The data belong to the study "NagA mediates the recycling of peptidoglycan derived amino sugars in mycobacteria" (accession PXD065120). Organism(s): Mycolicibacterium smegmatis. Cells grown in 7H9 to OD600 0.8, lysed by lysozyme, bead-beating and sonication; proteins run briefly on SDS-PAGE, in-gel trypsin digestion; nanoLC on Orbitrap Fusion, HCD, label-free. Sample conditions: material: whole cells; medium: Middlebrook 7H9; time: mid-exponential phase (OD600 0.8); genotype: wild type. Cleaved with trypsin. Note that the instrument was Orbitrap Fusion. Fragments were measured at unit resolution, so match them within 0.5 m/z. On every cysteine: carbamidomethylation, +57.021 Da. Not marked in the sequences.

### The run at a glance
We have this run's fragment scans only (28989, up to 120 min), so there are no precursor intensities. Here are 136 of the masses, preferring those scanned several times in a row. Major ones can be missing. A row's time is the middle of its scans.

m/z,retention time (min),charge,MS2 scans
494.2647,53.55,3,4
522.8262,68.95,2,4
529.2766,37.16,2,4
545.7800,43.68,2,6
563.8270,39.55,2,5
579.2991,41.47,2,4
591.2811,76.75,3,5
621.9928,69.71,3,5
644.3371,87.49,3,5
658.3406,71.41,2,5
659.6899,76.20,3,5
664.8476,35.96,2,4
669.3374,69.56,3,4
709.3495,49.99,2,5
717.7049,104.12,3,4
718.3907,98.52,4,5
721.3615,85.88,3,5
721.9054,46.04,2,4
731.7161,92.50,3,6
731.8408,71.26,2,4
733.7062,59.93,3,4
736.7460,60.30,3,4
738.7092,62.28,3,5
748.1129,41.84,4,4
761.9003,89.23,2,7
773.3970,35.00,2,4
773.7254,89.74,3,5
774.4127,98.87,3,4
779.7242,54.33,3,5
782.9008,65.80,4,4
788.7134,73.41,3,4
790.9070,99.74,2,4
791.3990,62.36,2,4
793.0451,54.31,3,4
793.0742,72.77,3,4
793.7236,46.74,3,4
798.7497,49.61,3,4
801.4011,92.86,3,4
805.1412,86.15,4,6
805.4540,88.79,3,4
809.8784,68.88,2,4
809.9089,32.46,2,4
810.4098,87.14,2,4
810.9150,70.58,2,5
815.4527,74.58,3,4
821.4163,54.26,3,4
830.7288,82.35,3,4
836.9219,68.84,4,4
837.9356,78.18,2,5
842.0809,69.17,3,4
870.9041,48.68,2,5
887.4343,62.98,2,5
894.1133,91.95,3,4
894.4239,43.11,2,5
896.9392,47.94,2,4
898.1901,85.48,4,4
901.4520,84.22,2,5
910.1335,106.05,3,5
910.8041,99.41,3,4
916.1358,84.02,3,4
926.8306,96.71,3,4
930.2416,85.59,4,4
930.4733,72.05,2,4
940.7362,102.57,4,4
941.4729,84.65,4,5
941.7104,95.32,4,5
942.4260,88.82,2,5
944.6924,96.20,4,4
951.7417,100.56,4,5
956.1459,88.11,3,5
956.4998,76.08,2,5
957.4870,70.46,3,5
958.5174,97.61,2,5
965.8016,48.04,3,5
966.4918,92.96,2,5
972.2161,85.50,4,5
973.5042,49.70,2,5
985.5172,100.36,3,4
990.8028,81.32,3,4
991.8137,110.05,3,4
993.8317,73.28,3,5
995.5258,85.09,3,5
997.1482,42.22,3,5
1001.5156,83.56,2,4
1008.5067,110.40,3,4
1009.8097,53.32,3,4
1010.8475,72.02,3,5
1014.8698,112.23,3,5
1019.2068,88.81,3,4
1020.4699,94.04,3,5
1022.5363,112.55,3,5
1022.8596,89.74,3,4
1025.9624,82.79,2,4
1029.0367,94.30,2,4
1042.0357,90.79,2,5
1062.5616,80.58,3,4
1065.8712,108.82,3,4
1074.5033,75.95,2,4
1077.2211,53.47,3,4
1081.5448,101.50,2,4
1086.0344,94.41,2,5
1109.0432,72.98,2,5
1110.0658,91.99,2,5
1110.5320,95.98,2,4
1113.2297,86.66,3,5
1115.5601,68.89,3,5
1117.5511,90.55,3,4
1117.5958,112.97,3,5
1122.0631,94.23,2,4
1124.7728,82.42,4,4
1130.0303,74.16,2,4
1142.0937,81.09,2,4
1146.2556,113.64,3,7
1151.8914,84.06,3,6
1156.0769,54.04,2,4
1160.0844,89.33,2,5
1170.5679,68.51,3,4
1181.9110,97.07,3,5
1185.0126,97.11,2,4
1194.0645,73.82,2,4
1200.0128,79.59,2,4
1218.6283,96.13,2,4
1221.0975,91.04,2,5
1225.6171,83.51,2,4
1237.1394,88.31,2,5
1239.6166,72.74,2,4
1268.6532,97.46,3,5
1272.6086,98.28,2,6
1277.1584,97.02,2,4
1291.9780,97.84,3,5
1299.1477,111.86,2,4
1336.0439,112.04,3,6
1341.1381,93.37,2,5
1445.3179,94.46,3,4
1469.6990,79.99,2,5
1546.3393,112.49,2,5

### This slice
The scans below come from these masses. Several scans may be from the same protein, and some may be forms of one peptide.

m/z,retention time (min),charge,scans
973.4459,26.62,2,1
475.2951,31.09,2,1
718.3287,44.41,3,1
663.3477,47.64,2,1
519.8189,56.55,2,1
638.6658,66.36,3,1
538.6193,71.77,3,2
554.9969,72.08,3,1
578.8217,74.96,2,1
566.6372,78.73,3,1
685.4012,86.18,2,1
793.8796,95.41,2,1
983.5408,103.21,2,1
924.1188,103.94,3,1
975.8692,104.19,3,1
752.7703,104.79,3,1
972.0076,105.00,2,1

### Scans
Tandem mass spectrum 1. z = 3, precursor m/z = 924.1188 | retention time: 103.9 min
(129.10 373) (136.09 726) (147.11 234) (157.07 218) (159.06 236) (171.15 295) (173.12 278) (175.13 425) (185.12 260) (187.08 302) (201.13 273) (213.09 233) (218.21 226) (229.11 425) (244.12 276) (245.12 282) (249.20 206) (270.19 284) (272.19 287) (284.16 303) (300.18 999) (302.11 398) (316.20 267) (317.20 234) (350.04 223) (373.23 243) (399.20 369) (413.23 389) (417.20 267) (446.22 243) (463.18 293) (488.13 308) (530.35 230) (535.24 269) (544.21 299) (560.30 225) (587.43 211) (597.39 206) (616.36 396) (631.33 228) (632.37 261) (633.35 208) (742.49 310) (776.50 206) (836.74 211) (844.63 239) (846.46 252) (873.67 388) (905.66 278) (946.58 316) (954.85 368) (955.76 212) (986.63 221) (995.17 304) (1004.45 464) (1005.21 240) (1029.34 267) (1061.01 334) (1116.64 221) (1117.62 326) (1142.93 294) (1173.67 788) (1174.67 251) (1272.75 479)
Fragment annotation:
- 147.11: y1 +K
- 218.21: y2 +A
- 159.06: y3^2 +V
- 446.22: y4 +E
- 560.30: y5 +N
- 631.33: y6 +A
- 316.20: y6^2
- 946.58: y9 +SDI
- 776.50: y15^2
- 954.85: y19^2
- 1004.45: y20^2 +V
- 1061.01: y21^2 +L
- 173.12: b2 +DG
- 302.11: b3 +E
- 417.20: b4 +D
- 488.13: b5 +A
- 129.10: y1-H2O
- 201.13: y2-NH3
- 284.16: b3-H2O
- 399.20: b4-H2O
- 136.09: immonium Y
Candidates, best first: {"DGEDAYLVVAADKGTATFSDIANEVAK": "99%"}
Protein: NAD-specific glutamate dehydrogenase (gdh, A0R1C2)

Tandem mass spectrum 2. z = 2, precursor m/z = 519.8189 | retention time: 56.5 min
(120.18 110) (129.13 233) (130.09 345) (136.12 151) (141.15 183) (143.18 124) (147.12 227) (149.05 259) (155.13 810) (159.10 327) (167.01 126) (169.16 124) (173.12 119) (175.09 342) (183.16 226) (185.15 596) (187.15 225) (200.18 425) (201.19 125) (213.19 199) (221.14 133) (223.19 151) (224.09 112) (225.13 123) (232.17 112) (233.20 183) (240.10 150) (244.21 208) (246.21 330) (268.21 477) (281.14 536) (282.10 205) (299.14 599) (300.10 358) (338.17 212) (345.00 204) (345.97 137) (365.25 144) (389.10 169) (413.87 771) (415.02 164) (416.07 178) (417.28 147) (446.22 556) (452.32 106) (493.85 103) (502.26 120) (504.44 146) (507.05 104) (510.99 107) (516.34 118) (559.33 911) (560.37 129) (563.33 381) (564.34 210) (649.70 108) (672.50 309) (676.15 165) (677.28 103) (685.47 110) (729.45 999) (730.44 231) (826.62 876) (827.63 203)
Fragment annotation:
- 175.09: y1 +R
- 246.21: y2 +A
- 446.22: y4 +AE
- 559.33: y5 +L
- 672.50: y6 +I
- 729.45: y7 +G
- 365.25: y7^2
- 826.62: y8 +P
- 413.87: y8^2
- 213.19: b2 +LV
- 185.15: a2
- 510.99: precursor-H2O^2
- 560.37: y5 13C
- 730.44: y7 13C
- 827.63: y8 13C
Candidates, best first: {"LVPGILAEAR": "99%"}
Protein: NAD-specific glutamate dehydrogenase (gdh, A0R1C2)

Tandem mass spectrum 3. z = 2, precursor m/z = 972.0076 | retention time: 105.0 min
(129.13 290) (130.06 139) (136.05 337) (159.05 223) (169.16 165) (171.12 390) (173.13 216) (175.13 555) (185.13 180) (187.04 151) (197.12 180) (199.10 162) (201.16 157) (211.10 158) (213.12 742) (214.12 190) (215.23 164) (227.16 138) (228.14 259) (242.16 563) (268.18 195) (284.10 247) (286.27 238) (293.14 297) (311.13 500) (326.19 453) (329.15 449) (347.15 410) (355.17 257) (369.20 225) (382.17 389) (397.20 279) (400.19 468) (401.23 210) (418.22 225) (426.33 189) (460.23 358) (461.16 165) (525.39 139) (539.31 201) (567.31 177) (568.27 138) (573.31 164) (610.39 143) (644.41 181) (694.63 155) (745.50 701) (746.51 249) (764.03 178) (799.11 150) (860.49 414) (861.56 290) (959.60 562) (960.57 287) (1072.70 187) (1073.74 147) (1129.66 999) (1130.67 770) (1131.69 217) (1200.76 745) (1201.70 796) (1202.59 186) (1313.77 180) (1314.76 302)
Fragment annotation:
- 175.13: y1 +R
- 460.23: y4 +LGD
- 573.31: y5 +I
- 644.41: y6 +A
- 745.50: y7 +T
- 860.49: y8 +D
- 959.60: y9 +V
- 1072.70: y10 +L
- 1129.66: y11 +G
- 1200.76: y12 +A
- 1313.77: y13 +I
- 799.11: y16^2 +APD
- 418.22: b5
- 171.12: b2-H2O
- 242.16: b3-H2O
- 329.15: b4-H2O
- 400.19: b5-H2O
- 347.15: y3 or b4
- 746.51: y7 13C
- 861.56: y8 13C
- 960.57: y9 13C
- 1073.74: y10 13C
- 1130.67: y11 13C
Candidates, best first: {"TSASAPDIAGLVDTAILGDR": "99%"}
Protein: Aminotransferase class IV (dat, I7GEU9)

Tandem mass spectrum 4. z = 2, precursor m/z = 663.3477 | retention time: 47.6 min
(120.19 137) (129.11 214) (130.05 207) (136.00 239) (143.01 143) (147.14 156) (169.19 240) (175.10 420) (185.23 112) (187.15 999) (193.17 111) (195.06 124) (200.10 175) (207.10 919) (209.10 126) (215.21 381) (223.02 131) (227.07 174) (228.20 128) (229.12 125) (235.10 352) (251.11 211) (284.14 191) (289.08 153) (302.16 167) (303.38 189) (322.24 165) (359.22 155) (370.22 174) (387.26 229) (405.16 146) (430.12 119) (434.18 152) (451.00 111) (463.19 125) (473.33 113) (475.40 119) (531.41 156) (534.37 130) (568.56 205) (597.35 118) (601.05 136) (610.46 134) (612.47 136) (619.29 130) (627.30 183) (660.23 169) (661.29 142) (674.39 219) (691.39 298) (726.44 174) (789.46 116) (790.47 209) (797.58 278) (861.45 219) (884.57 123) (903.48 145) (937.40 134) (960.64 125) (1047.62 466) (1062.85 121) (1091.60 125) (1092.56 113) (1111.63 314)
Fragment annotation:
- 175.10: y1 +R
- 359.22: y3 +AL
- 691.39: y6 +NM[Oxidation]A
- 790.47: y7 +V
- 861.45: y8 +A
- 1111.63: y10 +SY
- 215.21: b2 +TL
- 302.16: b3 +S
- 674.39: y6-NH3
- 284.14: b3-H2O
- 187.15: a2
- 136.00: immonium Y
Candidates, best first: {"TLSYAVNM[Oxidation]AALR": "99%"}
Protein: Aminotransferase class IV (dat, I7GEU9)

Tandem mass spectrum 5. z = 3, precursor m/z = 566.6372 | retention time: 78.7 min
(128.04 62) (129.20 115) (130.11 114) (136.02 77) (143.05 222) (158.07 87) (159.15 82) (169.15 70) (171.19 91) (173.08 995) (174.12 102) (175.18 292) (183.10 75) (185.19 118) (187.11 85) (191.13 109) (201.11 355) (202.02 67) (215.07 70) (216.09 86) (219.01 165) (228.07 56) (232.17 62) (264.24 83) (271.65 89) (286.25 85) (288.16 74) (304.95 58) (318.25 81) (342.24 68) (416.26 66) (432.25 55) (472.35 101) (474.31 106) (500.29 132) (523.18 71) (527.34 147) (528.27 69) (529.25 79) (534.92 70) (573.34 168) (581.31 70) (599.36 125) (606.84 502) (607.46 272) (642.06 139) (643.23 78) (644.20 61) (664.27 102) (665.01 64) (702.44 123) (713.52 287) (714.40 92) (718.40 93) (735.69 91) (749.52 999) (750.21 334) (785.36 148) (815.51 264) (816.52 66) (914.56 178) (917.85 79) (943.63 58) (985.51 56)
Fragment annotation:
- 175.18: y1 +R
- 288.16: y2 +L
- 527.34: y5 +PAA
- 264.24: y5^2
- 713.52: y6 +W
- 943.63: y8 +DD
- 472.35: y8^2
- 606.84: y10^2 +LR
- 664.27: y11^2 +D
- 749.52: y13^2 +AV
- 500.29: y13^3
- 201.11: b2 +TV
- 599.36: b6
- 985.51: b9 +RDD
- 158.07: y1-NH3
- 342.24: y3-NH3
- 183.10: b2-H2O
- 581.31: b6-H2O
- 173.08: a2
- 159.15: immonium W
- 528.27: y5 13C
- 714.40: y6 13C
Candidates, best first: {"TVAVDLRDDWPAALR": "99%"}
Protein: Putative S-adenosyl-L-methionine-dependent methyltransferase MSMEG_1480/MSMEI_1444 (MSMEG_1480, A0QSH4) (or a close relative)

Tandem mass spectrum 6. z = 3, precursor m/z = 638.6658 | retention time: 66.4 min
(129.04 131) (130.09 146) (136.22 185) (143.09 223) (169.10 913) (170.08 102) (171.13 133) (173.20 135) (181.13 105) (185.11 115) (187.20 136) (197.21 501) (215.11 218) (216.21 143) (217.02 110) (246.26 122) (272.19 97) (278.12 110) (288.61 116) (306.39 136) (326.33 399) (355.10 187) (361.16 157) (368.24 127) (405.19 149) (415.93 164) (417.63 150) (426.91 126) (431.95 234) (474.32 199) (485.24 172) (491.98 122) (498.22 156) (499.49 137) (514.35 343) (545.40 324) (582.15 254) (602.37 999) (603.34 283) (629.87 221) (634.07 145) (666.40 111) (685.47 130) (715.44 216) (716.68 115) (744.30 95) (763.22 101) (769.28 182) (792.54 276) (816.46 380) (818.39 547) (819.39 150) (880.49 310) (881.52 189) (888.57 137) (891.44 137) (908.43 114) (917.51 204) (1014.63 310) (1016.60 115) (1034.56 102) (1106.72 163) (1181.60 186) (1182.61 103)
Fragment annotation:
- 361.16: y3 +ADR
- 181.13: y3^2
- 474.32: y4 +L
- 545.40: y5 +A
- 602.37: y6 +G
- 715.44: y7 +I
- 816.46: y8 +T
- 1034.56: y10 +FA
- 306.39: b7^2
- 405.19: b9^2 +PT
- 880.49: b10 +A
- 685.47: b15^2
- 272.19: y2-H2O
- 1016.60: y10-H2O
- 197.21: b2-NH3
- 431.95: b10-H2O^2
- 1181.60: b13-H2O
- 514.35: b11^2 or b6
- 603.34: y6 13C
- 881.52: b10 13C
- 1182.61: b13-H2O 13C
Candidates, best first: {"GREGGGPPTAFATIGALADR": "99%"}
Protein: Aminotransferase class IV (dat, I7GEU9)

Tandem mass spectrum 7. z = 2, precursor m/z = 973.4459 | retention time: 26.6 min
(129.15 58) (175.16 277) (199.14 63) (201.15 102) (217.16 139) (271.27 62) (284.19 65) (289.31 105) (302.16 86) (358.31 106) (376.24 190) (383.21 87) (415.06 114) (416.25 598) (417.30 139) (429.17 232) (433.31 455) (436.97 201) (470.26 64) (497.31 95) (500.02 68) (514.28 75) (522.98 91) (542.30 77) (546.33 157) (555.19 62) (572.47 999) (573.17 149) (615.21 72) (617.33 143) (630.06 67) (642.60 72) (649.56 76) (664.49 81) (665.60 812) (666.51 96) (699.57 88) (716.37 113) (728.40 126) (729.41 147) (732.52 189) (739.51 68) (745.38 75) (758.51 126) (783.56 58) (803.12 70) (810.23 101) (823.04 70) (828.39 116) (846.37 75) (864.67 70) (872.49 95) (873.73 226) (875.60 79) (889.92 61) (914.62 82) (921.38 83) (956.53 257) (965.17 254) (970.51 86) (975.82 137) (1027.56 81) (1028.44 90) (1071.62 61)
Fragment annotation:
- 175.16: y1 +R
- 416.25: y3 +QI
- 716.37: y6 +AND
- 872.49: y7 +R
- 522.98: y9^2 +GD
- 572.47: y10^2 +V
- 630.06: y11^2 +D
- 665.60: y12^2 +A
- 758.51: y14^2 +AD
- 823.04: y15^2 +E
- 873.73: y16^2 +T
- 201.15: b2 +AE
- 302.16: b3 +T
- 617.33: b6 +EAD
- 803.12: b8 +AD
- 271.27: y2-NH3
- 970.51: y8-NH3
- 1027.56: y9-NH3
- 284.19: b3-H2O
- 417.30: y3 13C
Candidates, best first: {"AETEADADVGDRANDQIR": "99%"}
Protein: NAD-specific glutamate dehydrogenase (gdh, A0R1C2)

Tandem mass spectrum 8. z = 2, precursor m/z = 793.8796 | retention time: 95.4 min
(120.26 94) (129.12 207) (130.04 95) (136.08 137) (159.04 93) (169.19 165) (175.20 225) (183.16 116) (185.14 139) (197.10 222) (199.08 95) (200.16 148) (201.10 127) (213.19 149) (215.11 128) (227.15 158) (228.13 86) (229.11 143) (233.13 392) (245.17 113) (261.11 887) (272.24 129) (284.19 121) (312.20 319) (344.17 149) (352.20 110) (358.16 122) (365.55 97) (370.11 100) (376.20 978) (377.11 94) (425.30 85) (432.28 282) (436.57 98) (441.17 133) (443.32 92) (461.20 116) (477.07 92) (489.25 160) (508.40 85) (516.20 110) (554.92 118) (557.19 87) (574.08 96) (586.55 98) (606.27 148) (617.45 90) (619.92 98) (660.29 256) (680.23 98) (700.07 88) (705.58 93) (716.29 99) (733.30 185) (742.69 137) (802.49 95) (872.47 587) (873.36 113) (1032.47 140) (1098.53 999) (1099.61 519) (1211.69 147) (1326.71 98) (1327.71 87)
Fragment annotation:
- 175.20: y1 +R
- 432.28: y3 +AW
- 660.29: y5 +LD
- 872.47: y7 +PD
- 1098.53: y9 +PE
- 1211.69: y10 +L
- 1326.71: y11 +D
- 261.11: b2 +M[Oxidation]L
- 376.20: b3 +D
- 489.25: b4 +L
- 344.17: y2-NH3
- 358.16: b3-H2O
- 233.13: a2
- 461.20: a4
- 159.04: immonium W
- 377.11: b3 13C
- 873.36: y7 13C
- 1099.61: y9 13C
- 1327.71: y11 13C
Candidates, best first: {"M[Oxidation]LDLPEPDLDAWR": "99%"}
Protein: Aminotransferase class IV (dat, I7GEU9)

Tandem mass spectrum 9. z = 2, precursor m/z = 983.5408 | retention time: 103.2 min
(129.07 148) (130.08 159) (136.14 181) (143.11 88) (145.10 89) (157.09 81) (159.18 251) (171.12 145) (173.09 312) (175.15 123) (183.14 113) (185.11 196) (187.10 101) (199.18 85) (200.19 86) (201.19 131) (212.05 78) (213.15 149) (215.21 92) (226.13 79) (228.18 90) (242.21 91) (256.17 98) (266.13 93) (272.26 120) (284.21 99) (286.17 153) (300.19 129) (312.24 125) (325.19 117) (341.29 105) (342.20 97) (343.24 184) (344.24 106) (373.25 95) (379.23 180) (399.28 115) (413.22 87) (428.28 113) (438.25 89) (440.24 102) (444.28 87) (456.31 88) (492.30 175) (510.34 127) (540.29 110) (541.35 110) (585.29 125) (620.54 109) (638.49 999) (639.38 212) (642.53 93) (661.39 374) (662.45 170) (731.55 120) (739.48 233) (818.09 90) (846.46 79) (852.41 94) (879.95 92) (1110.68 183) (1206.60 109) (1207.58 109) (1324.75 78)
Fragment annotation:
- 373.25: y3 +LIK
- 444.28: y4 +A
- 541.35: y5 +P
- 638.49: y6 +P
- 739.48: y7 +T
- 1110.68: y10 +EEL
- 1324.75: y12 +DV
- 173.09: b2 +TA
- 286.17: b3 +L
- 343.24: b4 +G
- 456.31: b5 +L
- 129.07: y1-H2O
- 130.08: y1-NH3
- 242.21: y2-H2O
- 325.19: b4-H2O
- 438.25: b5-H2O
- 145.10: a2
- 428.28: a5
- 639.38: y6 13C
Candidates, best first: {"TALGLDADVEELTPPALIK": "99%"}
Protein: NAD-specific glutamate dehydrogenase (gdh, A0R1C2)

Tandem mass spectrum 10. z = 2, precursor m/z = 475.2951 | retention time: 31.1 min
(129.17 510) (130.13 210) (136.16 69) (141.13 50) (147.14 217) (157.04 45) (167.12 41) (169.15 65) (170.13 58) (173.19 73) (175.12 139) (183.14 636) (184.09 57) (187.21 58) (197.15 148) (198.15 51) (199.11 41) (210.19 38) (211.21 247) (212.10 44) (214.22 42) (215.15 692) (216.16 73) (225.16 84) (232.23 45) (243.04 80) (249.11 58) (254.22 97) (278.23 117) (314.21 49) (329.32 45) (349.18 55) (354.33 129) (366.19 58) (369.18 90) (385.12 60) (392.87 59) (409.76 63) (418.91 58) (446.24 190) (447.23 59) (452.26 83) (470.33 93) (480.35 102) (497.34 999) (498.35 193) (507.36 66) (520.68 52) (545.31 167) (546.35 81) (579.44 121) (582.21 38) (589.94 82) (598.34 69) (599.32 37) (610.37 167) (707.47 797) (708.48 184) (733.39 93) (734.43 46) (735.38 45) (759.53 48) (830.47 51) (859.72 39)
Fragment annotation:
- 147.14: y1 +K
- 497.34: y4 +PRP
- 610.37: y5 +L
- 707.47: y6 +P
- 354.33: y6^2
- 243.04: b2 +EL
- 129.17: y1-H2O
- 480.35: y4-NH3
- 225.16: b2-H2O
- 215.15: a2
- 498.35: y4 13C
- 708.48: y6 13C
Candidates, best first: {"ELPLPRPK": "98%"}
Protein: NAD-specific glutamate dehydrogenase (gdh, A0R1C2)

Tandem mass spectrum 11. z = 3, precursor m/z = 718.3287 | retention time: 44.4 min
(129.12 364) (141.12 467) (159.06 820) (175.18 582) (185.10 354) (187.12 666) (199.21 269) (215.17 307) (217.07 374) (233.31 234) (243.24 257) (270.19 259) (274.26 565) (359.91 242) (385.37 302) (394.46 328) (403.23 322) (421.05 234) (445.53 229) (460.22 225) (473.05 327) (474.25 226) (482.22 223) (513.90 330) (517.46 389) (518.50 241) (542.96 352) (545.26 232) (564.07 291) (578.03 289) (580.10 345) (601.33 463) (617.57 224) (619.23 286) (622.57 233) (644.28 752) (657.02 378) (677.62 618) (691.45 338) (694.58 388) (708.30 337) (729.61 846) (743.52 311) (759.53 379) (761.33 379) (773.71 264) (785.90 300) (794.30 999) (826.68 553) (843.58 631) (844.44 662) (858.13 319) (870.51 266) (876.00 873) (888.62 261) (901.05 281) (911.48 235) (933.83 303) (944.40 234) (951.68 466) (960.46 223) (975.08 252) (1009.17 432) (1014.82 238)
Fragment annotation: no assignments
Candidates, best first: unknown

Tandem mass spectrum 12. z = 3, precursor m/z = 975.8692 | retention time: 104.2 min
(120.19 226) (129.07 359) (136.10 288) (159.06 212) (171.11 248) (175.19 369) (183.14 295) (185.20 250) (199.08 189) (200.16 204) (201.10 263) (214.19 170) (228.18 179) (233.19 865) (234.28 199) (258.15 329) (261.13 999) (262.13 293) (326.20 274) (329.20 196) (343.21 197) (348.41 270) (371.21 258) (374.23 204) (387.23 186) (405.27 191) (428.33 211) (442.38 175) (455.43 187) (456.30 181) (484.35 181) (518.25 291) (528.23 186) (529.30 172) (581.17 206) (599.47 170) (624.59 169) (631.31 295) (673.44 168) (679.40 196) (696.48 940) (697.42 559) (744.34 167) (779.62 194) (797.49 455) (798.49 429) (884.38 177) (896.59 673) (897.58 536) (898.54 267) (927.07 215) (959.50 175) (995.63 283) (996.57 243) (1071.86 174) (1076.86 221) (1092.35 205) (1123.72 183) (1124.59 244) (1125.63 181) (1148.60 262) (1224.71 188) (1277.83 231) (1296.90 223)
Fragment annotation:
- 175.19: y1 +R
- 599.47: y5
- 696.48: y6 +P
- 797.49: y7 +T
- 896.59: y8 +V
- 995.63: y9 +V
- 1123.72: y11 +GA
- 1224.71: y12 +T
- 1148.60: y22^2
- 261.13: b2 +LF
- 374.23: b3 +I
- 518.25: b5 +SG
- 631.31: b6 +L
- 484.35: y4-H2O
- 679.40: y6-NH3
- 233.19: a2
- 120.19: immonium F
- 697.42: y6 13C
Candidates, best first: {"LFISGLLDVTDNVDKATGAVVTPPEVVR": "90%"}
Protein: NAD-specific glutamate dehydrogenase (gdh, A0R1C2)

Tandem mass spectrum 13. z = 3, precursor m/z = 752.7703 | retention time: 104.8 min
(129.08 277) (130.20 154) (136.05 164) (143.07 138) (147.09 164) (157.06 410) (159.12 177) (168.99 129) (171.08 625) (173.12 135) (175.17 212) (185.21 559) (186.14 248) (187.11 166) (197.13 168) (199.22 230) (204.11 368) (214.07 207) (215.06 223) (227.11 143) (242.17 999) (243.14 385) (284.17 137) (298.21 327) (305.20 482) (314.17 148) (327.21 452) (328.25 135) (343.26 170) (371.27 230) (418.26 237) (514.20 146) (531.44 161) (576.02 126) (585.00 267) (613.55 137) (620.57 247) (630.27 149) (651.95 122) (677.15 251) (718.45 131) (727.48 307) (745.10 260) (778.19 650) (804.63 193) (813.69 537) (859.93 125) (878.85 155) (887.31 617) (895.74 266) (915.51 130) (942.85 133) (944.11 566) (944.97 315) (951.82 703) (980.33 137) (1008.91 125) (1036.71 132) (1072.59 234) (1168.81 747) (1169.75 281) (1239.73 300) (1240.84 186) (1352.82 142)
Fragment annotation:
- 147.09: y1 +K
- 204.11: y2 +G
- 305.20: y3 +T
- 418.26: y4 +L
- 531.44: y5 +L
- 630.27: y6 +V
- 1168.81: y11
- 585.00: y11^2
- 1239.73: y12 +A
- 620.57: y12^2
- 1352.82: y13 +I
- 677.15: y13^2
- 727.48: y14^2 +T
- 778.19: y15^2 +T
- 813.69: y16^2 +A
- 887.31: y17^2 +F
- 951.82: y18^2 +E
- 1072.59: y21^2 +GAI
- 171.08: b2 +IG
- 242.17: b3 +A
- 129.08: y1-H2O
- 576.02: y11-H2O^2
- 718.45: y14-H2O^2
- 804.63: y16-H2O^2
- 143.07: a2
- 214.07: a3
- 327.21: a4
- 1169.75: y11 13C
- 1240.84: y12 13C
Candidates, best first: {"IGAIEFATTIAPGLRDVLLTGK": "99%"}
Protein: Anion-transporting ATPase (MSMEI_6033, I7FME3)

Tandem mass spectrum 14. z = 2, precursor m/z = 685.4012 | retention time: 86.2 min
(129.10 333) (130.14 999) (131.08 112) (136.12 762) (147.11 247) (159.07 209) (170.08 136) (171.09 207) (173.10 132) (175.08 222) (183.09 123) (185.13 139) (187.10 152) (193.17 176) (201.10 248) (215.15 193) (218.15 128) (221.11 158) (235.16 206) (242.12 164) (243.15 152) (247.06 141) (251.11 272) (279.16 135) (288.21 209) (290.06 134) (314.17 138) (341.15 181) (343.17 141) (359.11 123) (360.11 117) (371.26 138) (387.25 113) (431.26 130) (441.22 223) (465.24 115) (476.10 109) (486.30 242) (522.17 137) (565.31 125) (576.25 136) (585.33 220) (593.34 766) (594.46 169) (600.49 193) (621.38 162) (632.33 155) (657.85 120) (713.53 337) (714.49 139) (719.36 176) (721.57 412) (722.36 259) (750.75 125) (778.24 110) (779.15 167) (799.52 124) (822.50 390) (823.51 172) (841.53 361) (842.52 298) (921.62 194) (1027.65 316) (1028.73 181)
Fragment annotation:
- 175.08: y1 +R
- 288.21: y2 +L
- 387.25: y3 +V
- 486.30: y4 +V
- 585.33: y5 +V
- 713.53: y6 +Q
- 841.53: y7 +Q
- 1027.65: y8 +W
- 621.38: y10^2 +LT
- 129.10: b2 +AG
- 242.12: b3 +L
- 343.17: b4 +T
- 159.07: immonium W
- 714.49: y6 13C
- 1028.73: y8 13C
Candidates, best first: {"AGLTWQQVVVLR": "99%"}
Protein: NAD-specific glutamate dehydrogenase (gdh, A0R1C2)

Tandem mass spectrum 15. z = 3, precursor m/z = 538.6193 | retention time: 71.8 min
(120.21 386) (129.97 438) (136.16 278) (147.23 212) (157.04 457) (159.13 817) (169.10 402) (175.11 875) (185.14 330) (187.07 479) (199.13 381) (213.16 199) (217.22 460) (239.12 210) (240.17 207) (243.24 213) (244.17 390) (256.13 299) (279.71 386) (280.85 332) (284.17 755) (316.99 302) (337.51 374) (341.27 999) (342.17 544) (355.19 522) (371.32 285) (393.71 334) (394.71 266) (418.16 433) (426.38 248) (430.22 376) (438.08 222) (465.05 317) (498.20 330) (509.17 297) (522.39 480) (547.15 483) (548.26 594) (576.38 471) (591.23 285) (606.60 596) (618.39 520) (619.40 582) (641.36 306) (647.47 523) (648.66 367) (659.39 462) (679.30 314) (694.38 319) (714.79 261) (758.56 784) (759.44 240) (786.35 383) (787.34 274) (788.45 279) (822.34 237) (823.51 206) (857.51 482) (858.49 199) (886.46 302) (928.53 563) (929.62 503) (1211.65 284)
Fragment annotation:
- 175.11: y1 +R
- 522.39: y4 +FTV
- 659.39: y5 +H
- 857.51: y7 +VV
- 928.53: y8 +A
- 465.05: y8^2
- 1211.65: y10 +PW
- 606.60: y10^2
- 714.79: y12^2 +ES
- 187.07: b2 +VS
- 547.15: b10^2
- 256.13: y2-H2O
- 169.10: b2-H2O
- 120.21: immonium F
- 159.13: immonium W
- 858.49: y7 13C
Candidates, best first: {"VSESPWAVVHFTVR": "99%"}
Protein: NAD-specific glutamate dehydrogenase (gdh, A0R1C2)

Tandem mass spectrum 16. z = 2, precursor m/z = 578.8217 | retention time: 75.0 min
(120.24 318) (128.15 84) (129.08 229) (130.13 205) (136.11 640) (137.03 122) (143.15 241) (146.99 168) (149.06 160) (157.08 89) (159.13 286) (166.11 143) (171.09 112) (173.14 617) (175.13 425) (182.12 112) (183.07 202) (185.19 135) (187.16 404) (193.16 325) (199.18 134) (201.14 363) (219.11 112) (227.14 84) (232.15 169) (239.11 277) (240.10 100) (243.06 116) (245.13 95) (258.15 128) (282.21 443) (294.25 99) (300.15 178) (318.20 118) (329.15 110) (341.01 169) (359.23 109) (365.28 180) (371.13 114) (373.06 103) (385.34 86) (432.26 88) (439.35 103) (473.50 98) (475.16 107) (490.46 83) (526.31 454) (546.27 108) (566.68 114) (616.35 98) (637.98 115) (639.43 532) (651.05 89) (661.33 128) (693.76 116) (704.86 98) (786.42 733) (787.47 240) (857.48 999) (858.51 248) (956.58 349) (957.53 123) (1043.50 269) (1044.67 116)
Fragment annotation:
- 175.13: y1 +R
- 439.35: y3 +TY
- 526.31: y4 +S
- 639.43: y5 +L
- 786.42: y6 +F
- 857.48: y7 +A
- 956.58: y8 +V
- 1043.50: y9 +S
- 201.14: b2 +LS
- 300.15: b3 +V
- 371.13: b4 +A
- 157.08: y1-H2O
- 183.07: b2-H2O
- 282.21: b3-H2O
- 173.14: a2
- 120.24: immonium F
- 136.11: immonium Y
- 787.47: y6 13C
- 858.51: y7 13C
- 957.53: y8 13C
- 1044.67: y9 13C
Candidates, best first: {"LSVAFLSTYR": "99%"}
Protein: NAD-specific glutamate dehydrogenase (gdh, A0R1C2)

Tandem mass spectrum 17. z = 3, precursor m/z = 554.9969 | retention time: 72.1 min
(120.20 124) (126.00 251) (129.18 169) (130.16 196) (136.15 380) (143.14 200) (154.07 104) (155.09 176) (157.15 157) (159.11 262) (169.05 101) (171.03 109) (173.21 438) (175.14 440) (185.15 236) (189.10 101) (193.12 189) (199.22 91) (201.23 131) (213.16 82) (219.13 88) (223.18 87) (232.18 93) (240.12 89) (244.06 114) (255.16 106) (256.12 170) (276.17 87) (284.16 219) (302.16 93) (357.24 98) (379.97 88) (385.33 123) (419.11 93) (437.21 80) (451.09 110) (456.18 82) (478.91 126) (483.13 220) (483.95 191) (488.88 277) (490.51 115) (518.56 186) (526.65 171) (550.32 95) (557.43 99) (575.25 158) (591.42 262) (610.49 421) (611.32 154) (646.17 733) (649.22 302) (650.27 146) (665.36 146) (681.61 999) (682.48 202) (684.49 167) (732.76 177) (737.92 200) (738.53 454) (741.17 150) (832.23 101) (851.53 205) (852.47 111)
Fragment annotation:
- 175.14: y1 +R
- 851.53: y8
- 483.13: y9^2 +L
- 518.56: y10^2 +A
- 610.49: y12^2 +AL
- 646.17: y13^2 +A
- 681.61: y14^2 +A
- 737.92: y15^2 +I
- 189.10: b2 +ST
- 302.16: b3 +I
- 649.22: y6-H2O
- 284.16: b3-H2O
- 650.27: y6-H2O 13C
- 852.47: y8 13C
Candidates, best first: {"STIAAALALALAAHGRR": "99%"}
Protein: Anion-transporting ATPase (MSMEI_6033, I7FME3)

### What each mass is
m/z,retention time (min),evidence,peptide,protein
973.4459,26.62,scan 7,AETEADADVGDRANDQIR,gdh
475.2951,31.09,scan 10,ELPLPRPK,gdh
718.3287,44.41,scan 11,no label,-
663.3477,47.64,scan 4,TLSYAVNM[Oxidation]AALR,dat
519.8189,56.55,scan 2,LVPGILAEAR,gdh
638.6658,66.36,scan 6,GREGGGPPTAFATIGALADR,dat
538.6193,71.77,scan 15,VSESPWAVVHFTVR,gdh
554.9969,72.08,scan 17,STIAAALALALAAHGRR,Anion-transporting ATPase (I7FME3)
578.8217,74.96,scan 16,LSVAFLSTYR,gdh
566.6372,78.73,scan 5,TVAVDLRDDWPAALR,MSMEG_1480 (or a close relative)
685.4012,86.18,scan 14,AGLTWQQVVVLR,gdh
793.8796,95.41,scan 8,M[Oxidation]LDLPEPDLDAWR,dat
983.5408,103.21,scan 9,TALGLDADVEELTPPALIK,gdh
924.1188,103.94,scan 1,DGEDAYLVVAADKGTATFSDIANEVAK,gdh
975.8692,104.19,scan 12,LFISGLLDVTDNVDKATGAVVTPPEVVR,gdh
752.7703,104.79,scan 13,IGAIEFATTIAPGLRDVLLTGK,Anion-transporting ATPase (I7FME3)
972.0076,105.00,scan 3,TSASAPDIAGLVDTAILGDR,dat

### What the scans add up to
- Scans 1, 2, 7, 9, 10, 12, 14, 15 and 16: 9 peptides of NAD-specific glutamate dehydrogenase (gdh, A0R1C2). These scans cover residues 5-14, 155-164, 419-432, 625-636, 751-758, 848-875, 877-903, 1043-1061 and 1082-1099 of its 1594 residues.
- Scans 3, 4, 6 and 8: 4 peptides of Aminotransferase class IV (dat, I7GEU9). These scans cover residues 57-69, 99-118, 152-163 and 270-289 of its 289 residues.
- Scans 13 and 17: 2 peptides of Anion-transporting ATPase (MSMEI_6033, I7FME3). These scans cover residues 34-50 and 118-139 of its 344 residues.